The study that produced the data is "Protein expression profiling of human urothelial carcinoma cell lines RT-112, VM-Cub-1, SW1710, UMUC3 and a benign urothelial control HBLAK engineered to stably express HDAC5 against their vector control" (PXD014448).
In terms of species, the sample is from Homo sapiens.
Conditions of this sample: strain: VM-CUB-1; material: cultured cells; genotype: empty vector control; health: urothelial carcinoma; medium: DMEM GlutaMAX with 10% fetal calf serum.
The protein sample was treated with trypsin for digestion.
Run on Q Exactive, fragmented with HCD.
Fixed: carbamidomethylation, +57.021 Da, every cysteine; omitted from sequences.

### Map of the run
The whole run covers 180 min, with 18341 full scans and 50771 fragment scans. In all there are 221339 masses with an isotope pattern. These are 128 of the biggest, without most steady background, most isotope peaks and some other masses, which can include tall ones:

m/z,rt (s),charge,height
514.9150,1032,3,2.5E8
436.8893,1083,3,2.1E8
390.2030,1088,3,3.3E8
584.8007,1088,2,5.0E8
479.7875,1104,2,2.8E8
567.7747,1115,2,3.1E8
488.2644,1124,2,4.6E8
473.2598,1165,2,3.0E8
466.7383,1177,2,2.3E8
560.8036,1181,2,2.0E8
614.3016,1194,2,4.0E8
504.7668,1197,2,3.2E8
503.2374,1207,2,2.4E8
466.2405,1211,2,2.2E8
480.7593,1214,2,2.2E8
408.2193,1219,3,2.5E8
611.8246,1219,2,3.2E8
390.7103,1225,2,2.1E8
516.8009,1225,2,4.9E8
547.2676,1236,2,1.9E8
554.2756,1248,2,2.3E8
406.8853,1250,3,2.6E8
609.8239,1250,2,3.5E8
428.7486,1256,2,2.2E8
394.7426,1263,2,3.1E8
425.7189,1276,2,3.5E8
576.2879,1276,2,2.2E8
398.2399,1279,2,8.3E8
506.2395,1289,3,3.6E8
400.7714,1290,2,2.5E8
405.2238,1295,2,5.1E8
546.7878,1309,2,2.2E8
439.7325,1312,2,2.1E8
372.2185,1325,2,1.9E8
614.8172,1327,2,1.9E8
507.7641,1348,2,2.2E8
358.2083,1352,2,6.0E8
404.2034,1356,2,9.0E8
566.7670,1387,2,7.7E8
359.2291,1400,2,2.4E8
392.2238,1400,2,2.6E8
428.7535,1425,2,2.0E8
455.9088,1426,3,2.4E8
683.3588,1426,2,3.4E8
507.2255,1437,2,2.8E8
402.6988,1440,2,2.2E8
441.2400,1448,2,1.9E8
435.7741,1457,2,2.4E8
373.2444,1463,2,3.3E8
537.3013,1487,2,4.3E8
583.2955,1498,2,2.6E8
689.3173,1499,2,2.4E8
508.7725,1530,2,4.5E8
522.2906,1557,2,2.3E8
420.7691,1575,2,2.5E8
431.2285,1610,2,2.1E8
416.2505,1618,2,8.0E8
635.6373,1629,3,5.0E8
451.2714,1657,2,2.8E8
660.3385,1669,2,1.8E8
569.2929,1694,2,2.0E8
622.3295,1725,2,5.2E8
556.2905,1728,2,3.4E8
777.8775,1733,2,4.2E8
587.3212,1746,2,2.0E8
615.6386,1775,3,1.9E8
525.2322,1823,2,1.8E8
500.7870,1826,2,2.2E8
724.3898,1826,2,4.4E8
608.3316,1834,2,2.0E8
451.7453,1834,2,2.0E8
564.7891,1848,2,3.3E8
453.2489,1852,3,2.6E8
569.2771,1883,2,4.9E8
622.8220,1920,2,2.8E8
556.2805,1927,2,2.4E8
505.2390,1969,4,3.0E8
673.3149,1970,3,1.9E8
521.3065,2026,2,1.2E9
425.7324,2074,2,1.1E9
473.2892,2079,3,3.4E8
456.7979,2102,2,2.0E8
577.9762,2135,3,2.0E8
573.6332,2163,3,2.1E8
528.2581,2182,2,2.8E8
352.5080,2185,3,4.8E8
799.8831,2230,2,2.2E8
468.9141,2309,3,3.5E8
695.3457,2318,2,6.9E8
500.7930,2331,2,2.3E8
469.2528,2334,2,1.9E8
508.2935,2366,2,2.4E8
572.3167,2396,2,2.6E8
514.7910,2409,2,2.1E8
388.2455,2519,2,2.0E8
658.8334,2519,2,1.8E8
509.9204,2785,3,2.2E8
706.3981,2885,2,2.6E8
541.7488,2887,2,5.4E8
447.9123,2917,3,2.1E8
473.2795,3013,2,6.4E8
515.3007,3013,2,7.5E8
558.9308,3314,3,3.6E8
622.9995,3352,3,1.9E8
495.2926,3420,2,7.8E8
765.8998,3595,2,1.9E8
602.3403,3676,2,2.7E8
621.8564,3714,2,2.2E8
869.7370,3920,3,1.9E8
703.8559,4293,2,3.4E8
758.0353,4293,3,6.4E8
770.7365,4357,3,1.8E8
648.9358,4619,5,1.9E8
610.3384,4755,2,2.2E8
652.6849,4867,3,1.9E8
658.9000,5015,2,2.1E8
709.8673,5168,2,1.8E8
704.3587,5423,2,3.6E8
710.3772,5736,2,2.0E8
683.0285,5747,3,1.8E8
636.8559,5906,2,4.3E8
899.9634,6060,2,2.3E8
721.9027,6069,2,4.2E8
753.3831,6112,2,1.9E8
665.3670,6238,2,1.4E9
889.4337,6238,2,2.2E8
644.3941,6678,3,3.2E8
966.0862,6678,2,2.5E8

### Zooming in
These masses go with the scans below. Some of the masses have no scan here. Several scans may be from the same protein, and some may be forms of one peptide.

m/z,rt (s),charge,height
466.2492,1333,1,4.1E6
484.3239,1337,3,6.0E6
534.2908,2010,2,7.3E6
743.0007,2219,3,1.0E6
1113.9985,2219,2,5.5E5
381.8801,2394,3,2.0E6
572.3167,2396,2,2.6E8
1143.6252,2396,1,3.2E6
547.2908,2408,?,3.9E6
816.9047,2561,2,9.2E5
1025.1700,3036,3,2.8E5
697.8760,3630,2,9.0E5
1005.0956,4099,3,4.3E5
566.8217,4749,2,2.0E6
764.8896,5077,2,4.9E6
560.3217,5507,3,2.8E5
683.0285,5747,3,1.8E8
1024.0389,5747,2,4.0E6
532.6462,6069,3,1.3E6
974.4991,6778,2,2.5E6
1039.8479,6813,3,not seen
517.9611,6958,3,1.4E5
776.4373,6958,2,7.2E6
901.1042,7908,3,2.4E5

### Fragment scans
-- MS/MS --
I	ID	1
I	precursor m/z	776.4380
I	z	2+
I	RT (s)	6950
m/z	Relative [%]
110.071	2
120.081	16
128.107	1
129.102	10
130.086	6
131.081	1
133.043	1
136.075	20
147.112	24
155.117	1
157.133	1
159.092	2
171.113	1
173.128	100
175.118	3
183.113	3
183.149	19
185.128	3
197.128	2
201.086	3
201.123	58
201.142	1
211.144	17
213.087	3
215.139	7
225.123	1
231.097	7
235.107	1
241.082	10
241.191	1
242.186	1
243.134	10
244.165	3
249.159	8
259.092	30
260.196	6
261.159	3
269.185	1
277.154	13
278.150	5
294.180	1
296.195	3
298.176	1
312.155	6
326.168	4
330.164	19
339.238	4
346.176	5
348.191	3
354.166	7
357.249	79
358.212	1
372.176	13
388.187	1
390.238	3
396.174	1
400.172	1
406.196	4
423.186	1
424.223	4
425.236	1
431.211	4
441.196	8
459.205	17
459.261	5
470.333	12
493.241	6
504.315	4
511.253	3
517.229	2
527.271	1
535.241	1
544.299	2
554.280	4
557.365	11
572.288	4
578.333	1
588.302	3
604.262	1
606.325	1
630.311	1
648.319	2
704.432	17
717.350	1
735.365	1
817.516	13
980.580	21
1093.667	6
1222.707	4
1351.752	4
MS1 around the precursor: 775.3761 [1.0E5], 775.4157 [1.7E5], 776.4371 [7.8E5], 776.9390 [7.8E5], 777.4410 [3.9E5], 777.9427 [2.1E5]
Peak labels: 147.112 [y1 +K] | 260.196 [y2 +I] | 357.249 [y3 +P] | 470.333 [y4 +L] | 557.365 [y5 +S] | 704.432 [y6 +F] | 817.516 [y7 +L] | 980.580 [y8 +Y] | 1093.667 [y9 +I] | 1222.707 [y10 +E] | 1351.752 [y11 +E] | 201.123 [b2 +SL] | 330.164 [b3 +E] | 459.205 [b4 +E] | 572.288 [b5 +I] | 129.102 [y1-H2O] | 130.086 [y1-NH3] | 242.186 [y2-H2O] | 339.238 [y3-H2O] | 183.113 [b2-H2O] | 312.155 [b3-H2O] | 441.196 [b4-H2O] | 554.280 [b5-H2O] | 717.350 [b6-H2O] | 173.128 [a2] | 431.211 [a4] | 544.299 [a5] | 183.149 [internal-LP-CO] | 211.144 [internal-LP] | 215.139 [internal-LE-CO] | 225.123 [internal-LE-H2O] | 231.097 [internal-EE-CO] | 235.107 [internal-FS] | 241.082 [internal-EE-H2O] | 243.134 [internal-LE] | 249.159 [internal-IY-CO] | 259.092 [internal-EE] | 261.159 [internal-LF] | 277.154 [internal-IY] | 298.176 [internal-SLP] | 348.191 [internal-LFS] | 354.166 [internal-LEE-H2O] | 372.176 [internal-LEE] | 388.187 [internal-EIY-H2O] | 390.238 [internal-IYL] | 406.196 [internal-EIY] | 424.223 [internal-YLF] | 511.253 [internal-YLFS] | 535.241 [internal-EEIY] | 120.081 [immonium F] | 136.075 [immonium Y]
Candidate: SLEEIYLFSLPIK
Probability: 99%
Close rivals: none
Protein: Small ribosomal subunit protein uS5 (RPS2, P15880)

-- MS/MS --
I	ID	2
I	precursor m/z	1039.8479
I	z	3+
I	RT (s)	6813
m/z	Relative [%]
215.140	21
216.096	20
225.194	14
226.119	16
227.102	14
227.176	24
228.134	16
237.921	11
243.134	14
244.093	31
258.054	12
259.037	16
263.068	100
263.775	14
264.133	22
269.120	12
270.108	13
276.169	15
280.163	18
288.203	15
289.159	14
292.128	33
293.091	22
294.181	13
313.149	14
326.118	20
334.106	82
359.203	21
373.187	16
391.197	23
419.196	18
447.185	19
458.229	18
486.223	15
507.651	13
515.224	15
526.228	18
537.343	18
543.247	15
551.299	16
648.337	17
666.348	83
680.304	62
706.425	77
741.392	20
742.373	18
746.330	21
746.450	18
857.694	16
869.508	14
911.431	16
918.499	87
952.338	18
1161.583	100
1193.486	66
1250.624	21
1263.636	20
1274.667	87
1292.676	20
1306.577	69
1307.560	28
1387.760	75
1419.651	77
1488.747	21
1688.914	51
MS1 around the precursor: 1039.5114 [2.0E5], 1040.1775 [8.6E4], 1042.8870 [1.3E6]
Peak labels: none
Candidate: unidentified

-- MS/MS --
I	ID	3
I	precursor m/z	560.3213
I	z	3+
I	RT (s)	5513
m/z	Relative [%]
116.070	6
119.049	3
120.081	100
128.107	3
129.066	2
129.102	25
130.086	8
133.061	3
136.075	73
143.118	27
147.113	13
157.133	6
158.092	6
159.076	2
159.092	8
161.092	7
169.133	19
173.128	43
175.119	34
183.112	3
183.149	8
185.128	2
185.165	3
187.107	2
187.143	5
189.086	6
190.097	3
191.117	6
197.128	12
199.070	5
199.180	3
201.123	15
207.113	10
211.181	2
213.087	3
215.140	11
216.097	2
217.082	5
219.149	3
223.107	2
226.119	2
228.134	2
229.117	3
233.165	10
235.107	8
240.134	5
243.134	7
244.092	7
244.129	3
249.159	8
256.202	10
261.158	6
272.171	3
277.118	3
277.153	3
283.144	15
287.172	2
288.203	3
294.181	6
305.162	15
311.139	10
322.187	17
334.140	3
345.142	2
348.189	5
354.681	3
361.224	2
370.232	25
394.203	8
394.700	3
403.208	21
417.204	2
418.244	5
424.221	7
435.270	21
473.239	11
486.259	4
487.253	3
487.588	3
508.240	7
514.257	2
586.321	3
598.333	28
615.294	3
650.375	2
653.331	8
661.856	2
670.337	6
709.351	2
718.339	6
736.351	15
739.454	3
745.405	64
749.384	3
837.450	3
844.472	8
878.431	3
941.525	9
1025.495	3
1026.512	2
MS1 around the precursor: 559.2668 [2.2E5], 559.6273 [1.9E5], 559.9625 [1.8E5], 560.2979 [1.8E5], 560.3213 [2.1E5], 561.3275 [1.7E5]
Peak labels: none
Candidate: no confident match

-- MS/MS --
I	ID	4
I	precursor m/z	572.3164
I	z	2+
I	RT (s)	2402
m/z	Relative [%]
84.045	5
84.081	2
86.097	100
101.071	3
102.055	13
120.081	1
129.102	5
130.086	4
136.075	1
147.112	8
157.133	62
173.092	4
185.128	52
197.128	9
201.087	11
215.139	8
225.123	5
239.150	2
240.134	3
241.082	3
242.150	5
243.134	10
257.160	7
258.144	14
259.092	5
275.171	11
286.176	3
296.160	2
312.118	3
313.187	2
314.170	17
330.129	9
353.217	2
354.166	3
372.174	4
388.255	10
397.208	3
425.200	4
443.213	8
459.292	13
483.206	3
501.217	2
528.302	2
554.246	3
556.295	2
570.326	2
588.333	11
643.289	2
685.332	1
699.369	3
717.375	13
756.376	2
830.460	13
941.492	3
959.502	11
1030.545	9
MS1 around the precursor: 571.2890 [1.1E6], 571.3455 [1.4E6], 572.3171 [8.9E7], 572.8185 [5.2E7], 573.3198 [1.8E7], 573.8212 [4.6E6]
Peak labels: 147.112 [y1 +K] | 275.171 [y2 +Q] | 388.255 [y3 +L] | 459.292 [y4 +A] | 588.333 [y5 +E] | 717.375 [y6 +E] | 830.460 [y7 +L] | 959.502 [y8 +E] | 1030.545 [y9 +A] | 185.128 [b2 +LA] | 314.170 [b3 +E] | 556.295 [b5 +LE] | 756.376 [b7 +EA] | 129.102 [y1-H2O] | 130.086 [y1-NH3] | 257.160 [y2-H2O] | 258.144 [y2-NH3] | 570.326 [y5-H2O] | 699.369 [y6-H2O] | 941.492 [y8-H2O] | 296.160 [b3-H2O] | 157.133 [a2] | 286.176 [a3] | 528.302 [a5] | 173.092 [internal-AE-CO] | 201.087 [internal-AE] | 215.139 [internal-EL-CO] | 225.123 [internal-EL-H2O] | 241.082 [internal-EE-H2O] | 242.150 [internal-LQ] | 243.134 [internal-EL] | 259.092 [internal-EE] | 312.118 [internal-EEA-H2O] | 313.187 [internal-ALQ] | 330.129 [internal-EEA] | 354.166 [internal-ELE-H2O] | 372.174 [internal-ELE] | 443.213 [internal-AELE] | 501.217 [internal-ELEE] | 84.045 [immonium E-H2O] | 84.081 [immonium K-NH3] | 86.097 [immonium L/I] | 101.071 [immonium Q] | 102.055 [immonium E]
Candidate: LAELEEALQK
Probability: 99%
Close rivals: none
Protein: Keratin, type II cytoskeletal 5 (KRT5, P13647) (or a close relative), a common contaminant

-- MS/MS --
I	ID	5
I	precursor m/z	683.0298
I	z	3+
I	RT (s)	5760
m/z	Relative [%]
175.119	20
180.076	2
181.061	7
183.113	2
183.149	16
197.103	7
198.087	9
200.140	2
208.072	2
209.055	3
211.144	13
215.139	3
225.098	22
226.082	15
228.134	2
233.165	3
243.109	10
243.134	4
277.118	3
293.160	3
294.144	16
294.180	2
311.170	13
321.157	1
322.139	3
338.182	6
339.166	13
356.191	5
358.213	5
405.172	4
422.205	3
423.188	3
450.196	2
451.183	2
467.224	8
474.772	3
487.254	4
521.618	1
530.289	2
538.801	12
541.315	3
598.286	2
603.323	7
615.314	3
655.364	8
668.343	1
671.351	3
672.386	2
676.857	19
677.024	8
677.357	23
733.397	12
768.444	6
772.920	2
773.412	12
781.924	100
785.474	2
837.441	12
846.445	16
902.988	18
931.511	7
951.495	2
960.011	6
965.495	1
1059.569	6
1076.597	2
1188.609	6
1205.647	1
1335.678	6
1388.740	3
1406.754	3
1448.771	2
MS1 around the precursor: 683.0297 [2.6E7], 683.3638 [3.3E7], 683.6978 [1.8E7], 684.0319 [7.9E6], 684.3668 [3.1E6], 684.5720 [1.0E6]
Peak labels: 175.119 [y1 +R] | 672.386 [y5] | 785.474 [y6 +I] | 474.772 [y7²⁺ +Y] | 1076.597 [y8 +Q] | 538.801 [y8²⁺] | 1205.647 [y9 +E] | 603.323 [y9²⁺] | 676.857 [y10²⁺ +F] | 733.397 [y11²⁺ +L] | 781.924 [y12²⁺ +P] | 846.445 [y13²⁺ +E] | 902.988 [y14²⁺ +L] | 960.011 [y15²⁺ +N] | 243.109 [b2 +QN] | 356.191 [b3 +L] | 541.315 [y4-NH3] | 655.364 [y5-NH3] | 768.444 [y6-NH3] | 931.511 [y7-NH3] | 1059.569 [y8-NH3] | 530.289 [y8-NH3²⁺] | 1188.609 [y9-NH3] | 1335.678 [y10-NH3] | 668.343 [y10-NH3²⁺] | 1448.771 [y11-NH3] | 772.920 [y12-H2O²⁺] | 773.412 [y12-NH3²⁺] | 837.441 [y13-H2O²⁺] | 951.495 [y15-NH3²⁺] | 225.098 [b2-H2O] | 226.082 [b2-NH3] | 338.182 [b3-H2O] | 339.166 [b3-NH3] | 467.224 [b4-H2O] | 677.024 [prec-H2O³⁺] | 677.357 [prec-NH3³⁺] | 183.149 [internal-PL-CO] | 200.140 [internal-NL-CO] | 211.144 [internal-PL] | 215.139 [internal-LE-CO] | 228.134 [internal-NL] | 243.134 [internal-LE] | 277.118 [internal-FE] | 358.213 [internal-PLF] | 487.254 [internal-EPLF] | 615.314 [internal-PLFEQ]
Candidate: QNLEPLFEQYINNLRR
Probability: 99%
Close rivals: none
Protein: Keratin, type II cytoskeletal 5 (KRT5, P13647) (or a close relative), a common contaminant

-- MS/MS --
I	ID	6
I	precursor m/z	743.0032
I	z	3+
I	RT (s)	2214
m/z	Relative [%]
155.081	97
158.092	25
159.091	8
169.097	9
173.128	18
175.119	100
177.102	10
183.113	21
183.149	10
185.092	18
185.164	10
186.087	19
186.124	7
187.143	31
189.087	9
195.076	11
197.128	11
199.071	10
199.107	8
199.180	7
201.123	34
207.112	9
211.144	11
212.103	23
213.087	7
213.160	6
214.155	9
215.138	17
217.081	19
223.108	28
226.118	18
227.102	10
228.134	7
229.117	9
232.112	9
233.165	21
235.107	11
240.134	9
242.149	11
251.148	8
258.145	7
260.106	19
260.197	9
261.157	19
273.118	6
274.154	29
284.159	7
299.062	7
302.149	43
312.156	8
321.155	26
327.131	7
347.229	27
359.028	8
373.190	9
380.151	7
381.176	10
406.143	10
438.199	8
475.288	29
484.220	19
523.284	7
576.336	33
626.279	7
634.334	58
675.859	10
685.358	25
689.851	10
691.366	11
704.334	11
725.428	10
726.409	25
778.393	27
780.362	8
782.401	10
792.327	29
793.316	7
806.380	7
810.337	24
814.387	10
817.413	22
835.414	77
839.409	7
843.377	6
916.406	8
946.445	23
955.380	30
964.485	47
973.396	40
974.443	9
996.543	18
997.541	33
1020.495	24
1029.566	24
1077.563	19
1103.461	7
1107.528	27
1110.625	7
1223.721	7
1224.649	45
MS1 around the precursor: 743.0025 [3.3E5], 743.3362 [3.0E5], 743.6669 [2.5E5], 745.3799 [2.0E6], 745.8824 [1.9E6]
Peak labels: 260.197 [y2 +LK] | 347.229 [y3 +S] | 475.288 [y5 +GA] | 576.336 [y6 +T] | 691.366 [y7 +D] | 778.393 [y8 +S] | 835.414 [y9 +G] | 1020.495 [y11 +GQ] | 1107.528 [y12 +S] | 155.081 [b2 +GP] | 212.103 [b3 +G] | 438.199 [b5 +PE] | 810.337 [b11] | 973.396 [b12 +Y] | 201.123 [y4-NH3²⁺] | 946.445 [y10-NH3] | 792.327 [b11-H2O] | 273.118 [internal-SGQ] | 381.176 [internal-PGPE]
Candidate: GPGPEGGGGGSYFSGQGSDTGASLK
Probability: 99%
Close rivals: none
Protein: Transcription factor JunB (JUNB, P17275)

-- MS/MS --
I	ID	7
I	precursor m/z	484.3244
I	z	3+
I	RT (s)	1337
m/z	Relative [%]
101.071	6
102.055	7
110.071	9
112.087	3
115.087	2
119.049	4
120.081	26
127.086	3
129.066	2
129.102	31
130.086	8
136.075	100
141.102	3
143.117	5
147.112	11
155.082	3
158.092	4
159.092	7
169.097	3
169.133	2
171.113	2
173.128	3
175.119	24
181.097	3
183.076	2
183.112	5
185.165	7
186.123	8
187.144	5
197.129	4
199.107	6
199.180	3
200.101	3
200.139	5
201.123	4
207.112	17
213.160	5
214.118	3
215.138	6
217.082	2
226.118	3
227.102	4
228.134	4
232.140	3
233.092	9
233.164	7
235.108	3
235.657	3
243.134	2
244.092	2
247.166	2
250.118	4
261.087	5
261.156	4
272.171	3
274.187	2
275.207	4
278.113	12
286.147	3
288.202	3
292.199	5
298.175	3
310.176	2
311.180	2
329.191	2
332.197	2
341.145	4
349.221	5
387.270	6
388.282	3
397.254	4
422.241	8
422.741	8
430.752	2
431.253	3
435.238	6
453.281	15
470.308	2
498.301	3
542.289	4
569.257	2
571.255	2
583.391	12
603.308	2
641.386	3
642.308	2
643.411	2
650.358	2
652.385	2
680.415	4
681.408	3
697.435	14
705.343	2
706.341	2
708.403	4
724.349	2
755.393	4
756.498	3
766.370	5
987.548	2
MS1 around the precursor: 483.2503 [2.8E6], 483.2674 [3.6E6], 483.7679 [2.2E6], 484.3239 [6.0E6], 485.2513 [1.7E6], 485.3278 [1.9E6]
Peak labels: 175.119 [y1 +R] | 274.187 [y2 +V] | 186.123 [y3²⁺ +P] | 470.308 [y4 +V] | 235.657 [y4²⁺] | 583.391 [y5 +I] | 292.199 [y5²⁺] | 129.066 [b2 +GA] | 158.092 [y1-NH3] | 453.281 [y4-NH3] | 101.071 [a2] | 112.087 [immonium R-NH3]
Candidate: GAIILAKLSIVPVR selected as M+1
Probability: 35%
Close rivals: something unlisted (65%)
Protein: Small ribosomal subunit protein uS5 (RPS2, P15880), if the peptide is right

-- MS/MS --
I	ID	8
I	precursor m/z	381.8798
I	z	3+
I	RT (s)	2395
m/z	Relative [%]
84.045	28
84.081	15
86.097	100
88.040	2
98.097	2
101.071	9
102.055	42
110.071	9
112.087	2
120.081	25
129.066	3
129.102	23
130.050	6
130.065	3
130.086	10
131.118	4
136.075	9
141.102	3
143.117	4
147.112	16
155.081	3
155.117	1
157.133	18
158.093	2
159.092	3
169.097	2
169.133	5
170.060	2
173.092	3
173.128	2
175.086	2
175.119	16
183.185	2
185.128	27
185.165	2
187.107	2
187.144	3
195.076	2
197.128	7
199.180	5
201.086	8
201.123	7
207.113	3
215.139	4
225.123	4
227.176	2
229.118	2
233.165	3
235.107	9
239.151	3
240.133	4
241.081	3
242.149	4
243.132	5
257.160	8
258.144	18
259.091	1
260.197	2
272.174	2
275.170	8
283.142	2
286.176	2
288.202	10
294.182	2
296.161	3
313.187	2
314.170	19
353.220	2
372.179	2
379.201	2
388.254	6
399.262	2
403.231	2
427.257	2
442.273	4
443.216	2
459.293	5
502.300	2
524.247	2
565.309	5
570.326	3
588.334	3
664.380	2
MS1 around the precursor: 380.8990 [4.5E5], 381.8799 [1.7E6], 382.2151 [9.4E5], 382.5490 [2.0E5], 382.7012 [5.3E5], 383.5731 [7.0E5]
The same neutral mass as scan 4, at another charge and at about the same time. The peaks in common include that scan's b2, b3, y1, y2, y3, y4 and y5.
Peak labels: 147.112 [y1 +K] | 275.170 [y2 +Q] | 388.254 [y3 +L] | 459.293 [y4 +A] | 588.334 [y5 +E] | 185.128 [b2 +LA] | 314.170 [b3 +E] | 427.257 [b4 +L] | 129.102 [y1-H2O] | 130.086 [y1-NH3] | 257.160 [y2-H2O] | 258.144 [y2-NH3] | 570.326 [y5-H2O] | 296.161 [b3-H2O] | 157.133 [a2] | 286.176 [a3] | 399.262 [a4] | 173.092 [internal-AE-CO] | 201.086 [internal-AE] | 215.139 [internal-EL-CO] | 225.123 [internal-EL-H2O] | 241.081 [internal-EE-H2O] | 242.149 [internal-LQ] | 243.132 [internal-EL] | 259.091 [internal-EE] | 313.187 [internal-ALQ] | 372.179 [internal-ELE] | 443.216 [internal-AELE] | 84.045 [immonium E-H2O] | 84.081 [immonium K-NH3] | 86.097 [immonium L/I] | 101.071 [immonium Q] | 102.055 [immonium E]
Candidate: LAELEEALQK
Probability: 99%
Close rivals: none
Protein: Keratin, type II cytoskeletal 5 (KRT5, P13647) (or a close relative), a common contaminant

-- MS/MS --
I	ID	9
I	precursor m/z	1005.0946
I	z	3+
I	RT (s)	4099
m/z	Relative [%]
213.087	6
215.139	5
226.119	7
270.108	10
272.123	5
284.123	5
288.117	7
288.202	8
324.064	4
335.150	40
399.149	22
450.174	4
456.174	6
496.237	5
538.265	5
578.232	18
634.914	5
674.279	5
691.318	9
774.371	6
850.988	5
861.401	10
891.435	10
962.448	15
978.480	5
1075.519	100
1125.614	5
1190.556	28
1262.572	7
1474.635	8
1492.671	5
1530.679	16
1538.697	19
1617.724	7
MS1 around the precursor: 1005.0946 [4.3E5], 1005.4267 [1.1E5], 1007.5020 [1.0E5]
Peak labels: 335.150 [y2 +CR] | 450.174 [y3 +D] | 578.232 [y4 +Q] | 891.435 [y7 +SLL] | 978.480 [y8 +S] | 1075.519 [y9 +P] | 538.265 [y9²⁺] | 1190.556 [y10 +D] | 1530.679 [y14] | 1617.724 [y15 +S] | 691.318 [b7] | 674.279 [b7-NH3] | 213.087 [internal-PD] | 270.108 [internal-GPD] | 272.123 [internal-PSS] | 284.123 [internal-PDA] | 399.149 [internal-PDAD]
Candidate: FPGTSSNTNCQNSSGPDADPSSLLQDCR selected as M+1
Probability: 75%
Close rivals: FPGTSSN[Deamidated]TNCQNSSGPDADPSSLLQDCR (5%); something unlisted (20%)
A deamidated peptide is hard to tell from a heavier isotope of the unmodified one.
Protein: E3 ubiquitin-protein ligase UBR5 (UBR5, O95071)

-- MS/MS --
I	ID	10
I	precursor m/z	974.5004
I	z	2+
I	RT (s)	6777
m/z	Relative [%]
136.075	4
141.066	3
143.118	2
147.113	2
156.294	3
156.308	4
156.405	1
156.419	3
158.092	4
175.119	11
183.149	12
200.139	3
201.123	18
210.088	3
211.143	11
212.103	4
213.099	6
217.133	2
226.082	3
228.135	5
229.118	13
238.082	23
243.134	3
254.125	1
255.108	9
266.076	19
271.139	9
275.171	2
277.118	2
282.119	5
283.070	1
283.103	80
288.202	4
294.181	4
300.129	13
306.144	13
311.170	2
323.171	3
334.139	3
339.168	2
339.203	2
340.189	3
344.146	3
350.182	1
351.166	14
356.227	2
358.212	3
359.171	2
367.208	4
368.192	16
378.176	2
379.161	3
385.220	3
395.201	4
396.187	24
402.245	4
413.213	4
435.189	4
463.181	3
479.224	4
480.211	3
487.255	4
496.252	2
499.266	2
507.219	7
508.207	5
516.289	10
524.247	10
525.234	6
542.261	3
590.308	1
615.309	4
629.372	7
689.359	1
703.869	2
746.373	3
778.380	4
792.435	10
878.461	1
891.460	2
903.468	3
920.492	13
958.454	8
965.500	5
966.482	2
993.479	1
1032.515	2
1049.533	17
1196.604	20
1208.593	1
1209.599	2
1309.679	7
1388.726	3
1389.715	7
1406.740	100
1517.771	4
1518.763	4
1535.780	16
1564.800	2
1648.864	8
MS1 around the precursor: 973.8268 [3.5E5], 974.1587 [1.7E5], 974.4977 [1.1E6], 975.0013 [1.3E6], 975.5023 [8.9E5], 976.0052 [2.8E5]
Peak labels: none
Candidate: no confident match

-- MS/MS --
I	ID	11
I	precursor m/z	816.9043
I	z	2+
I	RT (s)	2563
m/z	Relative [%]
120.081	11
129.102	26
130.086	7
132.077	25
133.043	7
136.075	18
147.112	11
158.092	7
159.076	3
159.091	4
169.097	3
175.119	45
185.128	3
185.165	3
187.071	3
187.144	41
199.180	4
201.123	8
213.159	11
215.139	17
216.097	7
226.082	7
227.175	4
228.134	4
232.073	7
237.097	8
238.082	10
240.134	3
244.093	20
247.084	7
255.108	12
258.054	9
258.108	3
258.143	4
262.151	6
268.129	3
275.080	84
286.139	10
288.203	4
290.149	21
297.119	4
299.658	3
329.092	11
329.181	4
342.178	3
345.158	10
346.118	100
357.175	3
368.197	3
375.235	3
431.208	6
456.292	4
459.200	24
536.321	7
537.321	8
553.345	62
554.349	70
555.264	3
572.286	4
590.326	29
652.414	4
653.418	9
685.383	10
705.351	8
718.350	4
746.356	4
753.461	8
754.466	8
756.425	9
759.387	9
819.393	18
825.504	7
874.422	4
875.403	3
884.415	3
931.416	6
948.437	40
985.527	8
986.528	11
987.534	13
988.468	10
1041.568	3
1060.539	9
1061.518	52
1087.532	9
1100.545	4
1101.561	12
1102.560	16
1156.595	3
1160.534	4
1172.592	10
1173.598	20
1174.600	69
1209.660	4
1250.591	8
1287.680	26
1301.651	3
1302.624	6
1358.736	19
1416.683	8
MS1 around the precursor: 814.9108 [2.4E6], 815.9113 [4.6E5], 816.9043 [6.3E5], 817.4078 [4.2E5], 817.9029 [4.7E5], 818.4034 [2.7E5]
Peak labels: 175.119 [y1 +R] | 262.151 [y2 +S] | 375.235 [y3 +I] | 590.326 [y5 +QS] | 705.351 [y6 +D] | 819.393 [y7 +N] | 948.437 [y8 +E] | 1061.518 [y9 +I] | 1174.600 [y10 +L] | 1287.680 [y11 +I] | 1358.736 [y12 +A] | 275.080 [b2 +NC] | 346.118 [b3 +A] | 459.200 [b4 +I] | 572.286 [b5 +L] | 158.092 [y1-NH3] | 931.416 [y8-NH3] | 1156.595 [y10-H2O] | 258.054 [b2-NH3] | 329.092 [b3-NH3] | 555.264 [b5-NH3] | 247.084 [a2] | 431.208 [a4] | 185.128 [internal-AI] | 199.180 [internal-IL-CO] | 201.123 [internal-SI] | 216.097 [internal-QS] | 226.082 [internal-EN-H2O] | 227.175 [internal-IL] | 232.073 [internal-CA] | 244.093 [internal-EN] | 329.181 [internal-QSI] | 345.158 [internal-CAI] | 357.175 [internal-IEN] | 133.043 [immonium C(cam)]
Candidate: NCAILIENDQSISR
Probability: 99%
Close rivals: none
Protein: Nibrin (NBN, O60934)
Apparently also in the isolation window: LGDVYVNDAFGTAHR/2 at m/z 817.90, with 286.139 [b3] | 759.387 [y7] | 1087.532 [y10] | 1250.591 [y11]

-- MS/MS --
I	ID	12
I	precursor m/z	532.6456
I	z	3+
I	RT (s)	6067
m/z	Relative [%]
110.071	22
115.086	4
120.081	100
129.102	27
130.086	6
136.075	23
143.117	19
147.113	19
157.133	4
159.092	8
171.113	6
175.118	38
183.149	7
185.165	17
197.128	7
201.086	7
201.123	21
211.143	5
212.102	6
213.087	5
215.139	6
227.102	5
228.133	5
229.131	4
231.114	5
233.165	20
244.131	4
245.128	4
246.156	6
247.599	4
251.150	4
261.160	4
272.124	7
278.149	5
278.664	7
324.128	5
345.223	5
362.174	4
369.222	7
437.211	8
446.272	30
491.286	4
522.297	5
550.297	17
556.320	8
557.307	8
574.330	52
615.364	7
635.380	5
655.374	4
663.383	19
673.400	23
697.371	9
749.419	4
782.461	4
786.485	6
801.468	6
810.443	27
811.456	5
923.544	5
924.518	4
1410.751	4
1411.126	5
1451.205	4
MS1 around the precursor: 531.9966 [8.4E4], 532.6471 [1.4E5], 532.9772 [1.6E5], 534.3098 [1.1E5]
Peak labels: 175.118 [y1 +R] | 246.156 [y2 +A] | 345.223 [y3 +V] | 446.272 [y4 +T] | 574.330 [y5 +Q] | 673.400 [y6 +V] | 786.485 [y7 +L] | 324.128 [b3 +GEH] | 437.211 [b4 +L] | 550.297 [b5 +L] | 663.383 [b6 +L] | 810.443 [b7 +F] | 923.544 [b8 +L] | 229.131 [y2-NH3] | 556.320 [y5-H2O] | 557.307 [y5-NH3] | 278.664 [y5-H2O²⁺] | 143.117 [internal-VA-CO] | 171.113 [internal-VA] | 201.123 [internal-TV] | 228.133 [internal-VQ] | 233.165 [internal-LF-CO] | 251.150 [internal-HL] | 261.160 [internal-LF] | 110.071 [immonium H] | 120.081 [immonium F]
Candidate: GEHLLLFLVQTVAR
Probability: 99%
Close rivals: none
Protein: E3 ubiquitin-protein ligase UBR5 (UBR5, O95071)

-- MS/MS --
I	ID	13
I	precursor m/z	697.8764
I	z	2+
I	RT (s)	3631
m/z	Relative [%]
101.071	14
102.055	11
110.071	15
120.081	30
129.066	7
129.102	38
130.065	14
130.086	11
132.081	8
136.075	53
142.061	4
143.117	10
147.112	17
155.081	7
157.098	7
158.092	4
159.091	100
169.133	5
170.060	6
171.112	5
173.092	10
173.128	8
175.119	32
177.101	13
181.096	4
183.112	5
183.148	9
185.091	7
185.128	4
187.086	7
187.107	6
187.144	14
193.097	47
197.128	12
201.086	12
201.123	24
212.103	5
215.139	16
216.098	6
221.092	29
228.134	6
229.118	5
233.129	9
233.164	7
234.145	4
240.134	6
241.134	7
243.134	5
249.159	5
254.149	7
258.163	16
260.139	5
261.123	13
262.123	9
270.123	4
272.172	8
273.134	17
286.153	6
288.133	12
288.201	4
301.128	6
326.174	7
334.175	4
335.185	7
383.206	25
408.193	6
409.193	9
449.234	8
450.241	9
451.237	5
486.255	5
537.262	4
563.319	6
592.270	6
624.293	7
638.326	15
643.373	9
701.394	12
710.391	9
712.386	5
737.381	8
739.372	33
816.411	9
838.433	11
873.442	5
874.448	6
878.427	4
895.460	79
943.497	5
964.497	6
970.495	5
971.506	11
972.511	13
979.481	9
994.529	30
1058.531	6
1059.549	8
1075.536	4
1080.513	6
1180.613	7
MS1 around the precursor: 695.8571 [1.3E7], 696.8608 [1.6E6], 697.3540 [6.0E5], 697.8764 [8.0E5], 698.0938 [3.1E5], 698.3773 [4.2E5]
Peak labels: 175.119 [y1 +R] | 638.326 [y6] | 739.372 [y7 +T] | 838.433 [y8 +V] | 895.460 [y9 +G] | 994.529 [y10 +V] | 1180.613 [y11 +W] | 215.139 [b2 +IT] | 158.092 [y1-NH3] | 878.427 [y9-NH3] | 197.128 [b2-H2O] | 383.206 [b3-H2O] | 187.144 [a2] | 136.075 [immonium Y] | 159.091 [immonium W]
Candidate: ITWVGVTGATAYR
Probability: 99%
Close rivals: none
Protein: Collagen alpha-1(VII) chain (COL7A1, Q02388)

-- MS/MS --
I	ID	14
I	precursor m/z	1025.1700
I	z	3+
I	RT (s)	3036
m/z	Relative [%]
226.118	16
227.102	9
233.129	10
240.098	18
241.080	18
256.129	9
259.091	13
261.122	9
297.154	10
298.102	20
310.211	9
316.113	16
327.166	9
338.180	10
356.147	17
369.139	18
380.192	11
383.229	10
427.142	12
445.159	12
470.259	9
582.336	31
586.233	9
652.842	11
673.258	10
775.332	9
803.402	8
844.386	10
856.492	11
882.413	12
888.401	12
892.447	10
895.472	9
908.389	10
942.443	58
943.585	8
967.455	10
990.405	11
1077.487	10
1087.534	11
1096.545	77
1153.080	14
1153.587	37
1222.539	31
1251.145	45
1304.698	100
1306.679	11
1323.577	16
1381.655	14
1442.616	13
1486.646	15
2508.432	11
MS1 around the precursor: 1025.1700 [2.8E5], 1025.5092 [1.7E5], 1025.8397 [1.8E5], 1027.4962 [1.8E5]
Peak labels: 1304.698 [y13] | 652.842 [y13²⁺] | 1096.545 [y21²⁺] | 1153.080 [y22²⁺ +L] | 1251.145 [y24²⁺ +PV] | 316.113 [b3 +EGE] | 445.159 [b4 +E] | 882.413 [b8] | 1087.534 [y21-H2O²⁺] | 1306.679 [y25-NH3²⁺] | 298.102 [b3-H2O] | 427.142 [b4-H2O] | 256.129 [internal-PSA] | 310.211 [internal-PVL] | 356.147 [internal-PEE] | 586.233 [internal-PEETE] | 1153.587 [y22²⁺ isotope]
Candidate: EGEEQPVLPEETESSKPGPSAHDLAAQLK
Probability: 60%
Close rivals: something unlisted (40%)
Protein: E3 ubiquitin-protein ligase UBR5 (UBR5, O95071), if the peptide is right

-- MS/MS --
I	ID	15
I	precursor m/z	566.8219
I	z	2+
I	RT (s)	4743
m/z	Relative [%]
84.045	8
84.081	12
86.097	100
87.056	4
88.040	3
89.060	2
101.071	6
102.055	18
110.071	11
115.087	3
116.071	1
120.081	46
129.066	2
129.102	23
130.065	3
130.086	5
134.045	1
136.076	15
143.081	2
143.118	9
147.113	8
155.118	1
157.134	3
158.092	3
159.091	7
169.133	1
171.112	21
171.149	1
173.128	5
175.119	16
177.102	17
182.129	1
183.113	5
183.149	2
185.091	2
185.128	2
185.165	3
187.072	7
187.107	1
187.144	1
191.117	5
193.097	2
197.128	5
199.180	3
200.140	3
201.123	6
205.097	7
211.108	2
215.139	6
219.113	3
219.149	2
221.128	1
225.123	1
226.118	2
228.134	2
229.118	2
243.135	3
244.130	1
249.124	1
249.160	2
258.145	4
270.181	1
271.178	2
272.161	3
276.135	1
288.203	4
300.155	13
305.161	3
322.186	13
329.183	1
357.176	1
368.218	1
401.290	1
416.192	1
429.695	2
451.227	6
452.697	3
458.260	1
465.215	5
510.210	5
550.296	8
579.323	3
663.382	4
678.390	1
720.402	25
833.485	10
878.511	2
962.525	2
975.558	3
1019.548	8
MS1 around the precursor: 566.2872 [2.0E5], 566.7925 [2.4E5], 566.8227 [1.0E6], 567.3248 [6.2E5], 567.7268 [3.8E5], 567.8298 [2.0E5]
Peak labels: 175.119 [y1 +R] | 322.186 [y2 +F] | 451.227 [y3 +E] | 550.296 [y4 +V] | 663.382 [y5 +L] | 720.402 [y6 +G] | 833.485 [y7 +L] | 962.525 [y8 +E] | 1019.548 [y9 +G] | 171.112 [b2 +LG] | 300.155 [b3 +E] | 158.092 [y1-NH3] | 305.161 [y2-NH3] | 143.118 [a2] | 272.161 [a3] | 187.072 [internal-GE] | 201.123 [internal-VE-CO] | 211.108 [internal-VE-H2O] | 215.139 [internal-EL-CO] | 225.123 [internal-EL-H2O] | 229.118 [internal-VE] | 243.135 [internal-EL] | 270.181 [internal-GLV] | 357.176 [internal-GELG] | 84.045 [immonium E-H2O] | 86.097 [immonium L/I] | 102.055 [immonium E] | 120.081 [immonium F]
Candidate: LGELGLVEFR
Probability: 99%
Close rivals: none
Protein: V-type proton ATPase 116 kDa subunit a 3 (TCIRG1, Q13488)

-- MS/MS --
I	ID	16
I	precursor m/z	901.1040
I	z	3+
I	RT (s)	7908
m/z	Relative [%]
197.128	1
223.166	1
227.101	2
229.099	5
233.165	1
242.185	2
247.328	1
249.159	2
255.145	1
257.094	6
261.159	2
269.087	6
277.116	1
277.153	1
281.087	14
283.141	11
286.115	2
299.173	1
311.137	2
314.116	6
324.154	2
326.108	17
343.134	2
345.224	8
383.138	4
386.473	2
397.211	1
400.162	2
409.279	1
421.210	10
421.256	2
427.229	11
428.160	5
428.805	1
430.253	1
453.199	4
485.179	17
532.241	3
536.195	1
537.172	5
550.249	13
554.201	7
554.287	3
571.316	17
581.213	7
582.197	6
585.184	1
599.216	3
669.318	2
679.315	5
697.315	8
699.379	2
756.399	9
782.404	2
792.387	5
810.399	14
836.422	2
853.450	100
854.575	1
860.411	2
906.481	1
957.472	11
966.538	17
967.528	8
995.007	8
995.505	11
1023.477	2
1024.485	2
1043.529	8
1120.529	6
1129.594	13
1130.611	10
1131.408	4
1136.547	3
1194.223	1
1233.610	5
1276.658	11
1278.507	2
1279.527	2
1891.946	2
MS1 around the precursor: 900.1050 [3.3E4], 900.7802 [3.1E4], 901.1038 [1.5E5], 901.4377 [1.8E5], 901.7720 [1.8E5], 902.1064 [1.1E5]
Peak labels: 345.224 [y3 +GIR] | 571.316 [y5 +PE] | 699.379 [y6 +Q] | 756.399 [y7 +G] | 853.450 [y8 +P] | 427.229 [y8²⁺] | 966.538 [y9 +L] | 1129.594 [y10 +Y] | 1276.658 [y11 +F] | 1891.946 [y16] | 995.007 [y17²⁺ +P] | 1043.529 [y18²⁺ +P] | 554.287 [y5-NH3] | 277.153 [y5-H2O²⁺] | 836.422 [y8-NH3] | 428.160 [b4-NH3] | 485.179 [b5-NH3] | 599.216 [b6-NH3] | 227.101 [internal-PE] | 233.165 [internal-FL-CO] | 261.159 [internal-FL] | 277.116 [internal-EF] | 283.141 [internal-PGQ] | 286.115 [internal-NGN] | 311.137 [internal-FY] | 324.154 [internal-PPE] | 343.134 [internal-GNGN] | 421.210 [internal-PPPE] | 453.199 [internal-PPEE] | 550.249 [internal-PPPEE] | 697.315 [internal-PPPEEF] | 995.505 [y17²⁺ isotope]
Candidate: CLGNGNPPPEEFLFYLPGQPEGIR
Probability: 90%
Close rivals: none
Protein: CD166 antigen (ALCAM, Q13740)

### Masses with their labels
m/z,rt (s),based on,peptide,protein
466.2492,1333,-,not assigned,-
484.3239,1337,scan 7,GAIILAKLSIVPVR selected as M+1 (only a guess),"RPS2, if the peptide is right"
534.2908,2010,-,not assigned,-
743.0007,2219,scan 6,GPGPEGGGGGSYFSGQGSDTGASLK,JUNB
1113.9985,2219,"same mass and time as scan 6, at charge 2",GPGPEGGGGGSYFSGQGSDTGASLK,JUNB
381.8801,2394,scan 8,LAELEEALQK,"KRT5 (or a close relative), a contaminant"
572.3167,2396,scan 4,LAELEEALQK,"KRT5 (or a close relative), a contaminant"
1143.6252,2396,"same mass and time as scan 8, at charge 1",LAELEEALQK,"KRT5 (or a close relative), a contaminant"
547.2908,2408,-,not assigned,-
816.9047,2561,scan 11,NCAILIENDQSISR,NBN
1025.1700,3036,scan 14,EGEEQPVLPEETESSKPGPSAHDLAAQLK (uncertain),"UBR5, if the peptide is right"
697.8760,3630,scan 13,ITWVGVTGATAYR,COL7A1
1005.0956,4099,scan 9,FPGTSSNTNCQNSSGPDADPSSLLQDCR selected as M+1 (uncertain),UBR5
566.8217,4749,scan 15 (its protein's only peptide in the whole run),LGELGLVEFR,TCIRG1 (rests on one peptide)
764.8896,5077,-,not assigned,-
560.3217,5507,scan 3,not assigned,-
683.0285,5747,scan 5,QNLEPLFEQYINNLRR,"KRT5 (or a close relative), a contaminant"
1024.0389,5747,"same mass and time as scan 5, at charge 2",QNLEPLFEQYINNLRR,"KRT5 (or a close relative), a contaminant"
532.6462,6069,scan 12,GEHLLLFLVQTVAR,UBR5
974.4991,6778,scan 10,not assigned,-
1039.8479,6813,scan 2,not assigned,-
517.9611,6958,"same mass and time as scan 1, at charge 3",SLEEIYLFSLPIK,RPS2
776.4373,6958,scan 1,SLEEIYLFSLPIK,RPS2
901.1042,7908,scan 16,CLGNGNPPPEEFLFYLPGQPEGIR,ALCAM

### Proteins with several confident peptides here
- Scans 4, 5 and 8: 2 peptides of Keratin, type II cytoskeletal 5 (KRT5, P13647), a common contaminant. These scans cover residues 213-228 and 432-441 of its 590 residues. 1 of the peptides could also come from a close relative.
- Scans 9 and 12: 2 peptides of E3 ubiquitin-protein ligase UBR5 (UBR5, O95071). These scans cover residues 682-709 and 1272-1285 of its 2799 residues. Scan 14 may belong here too.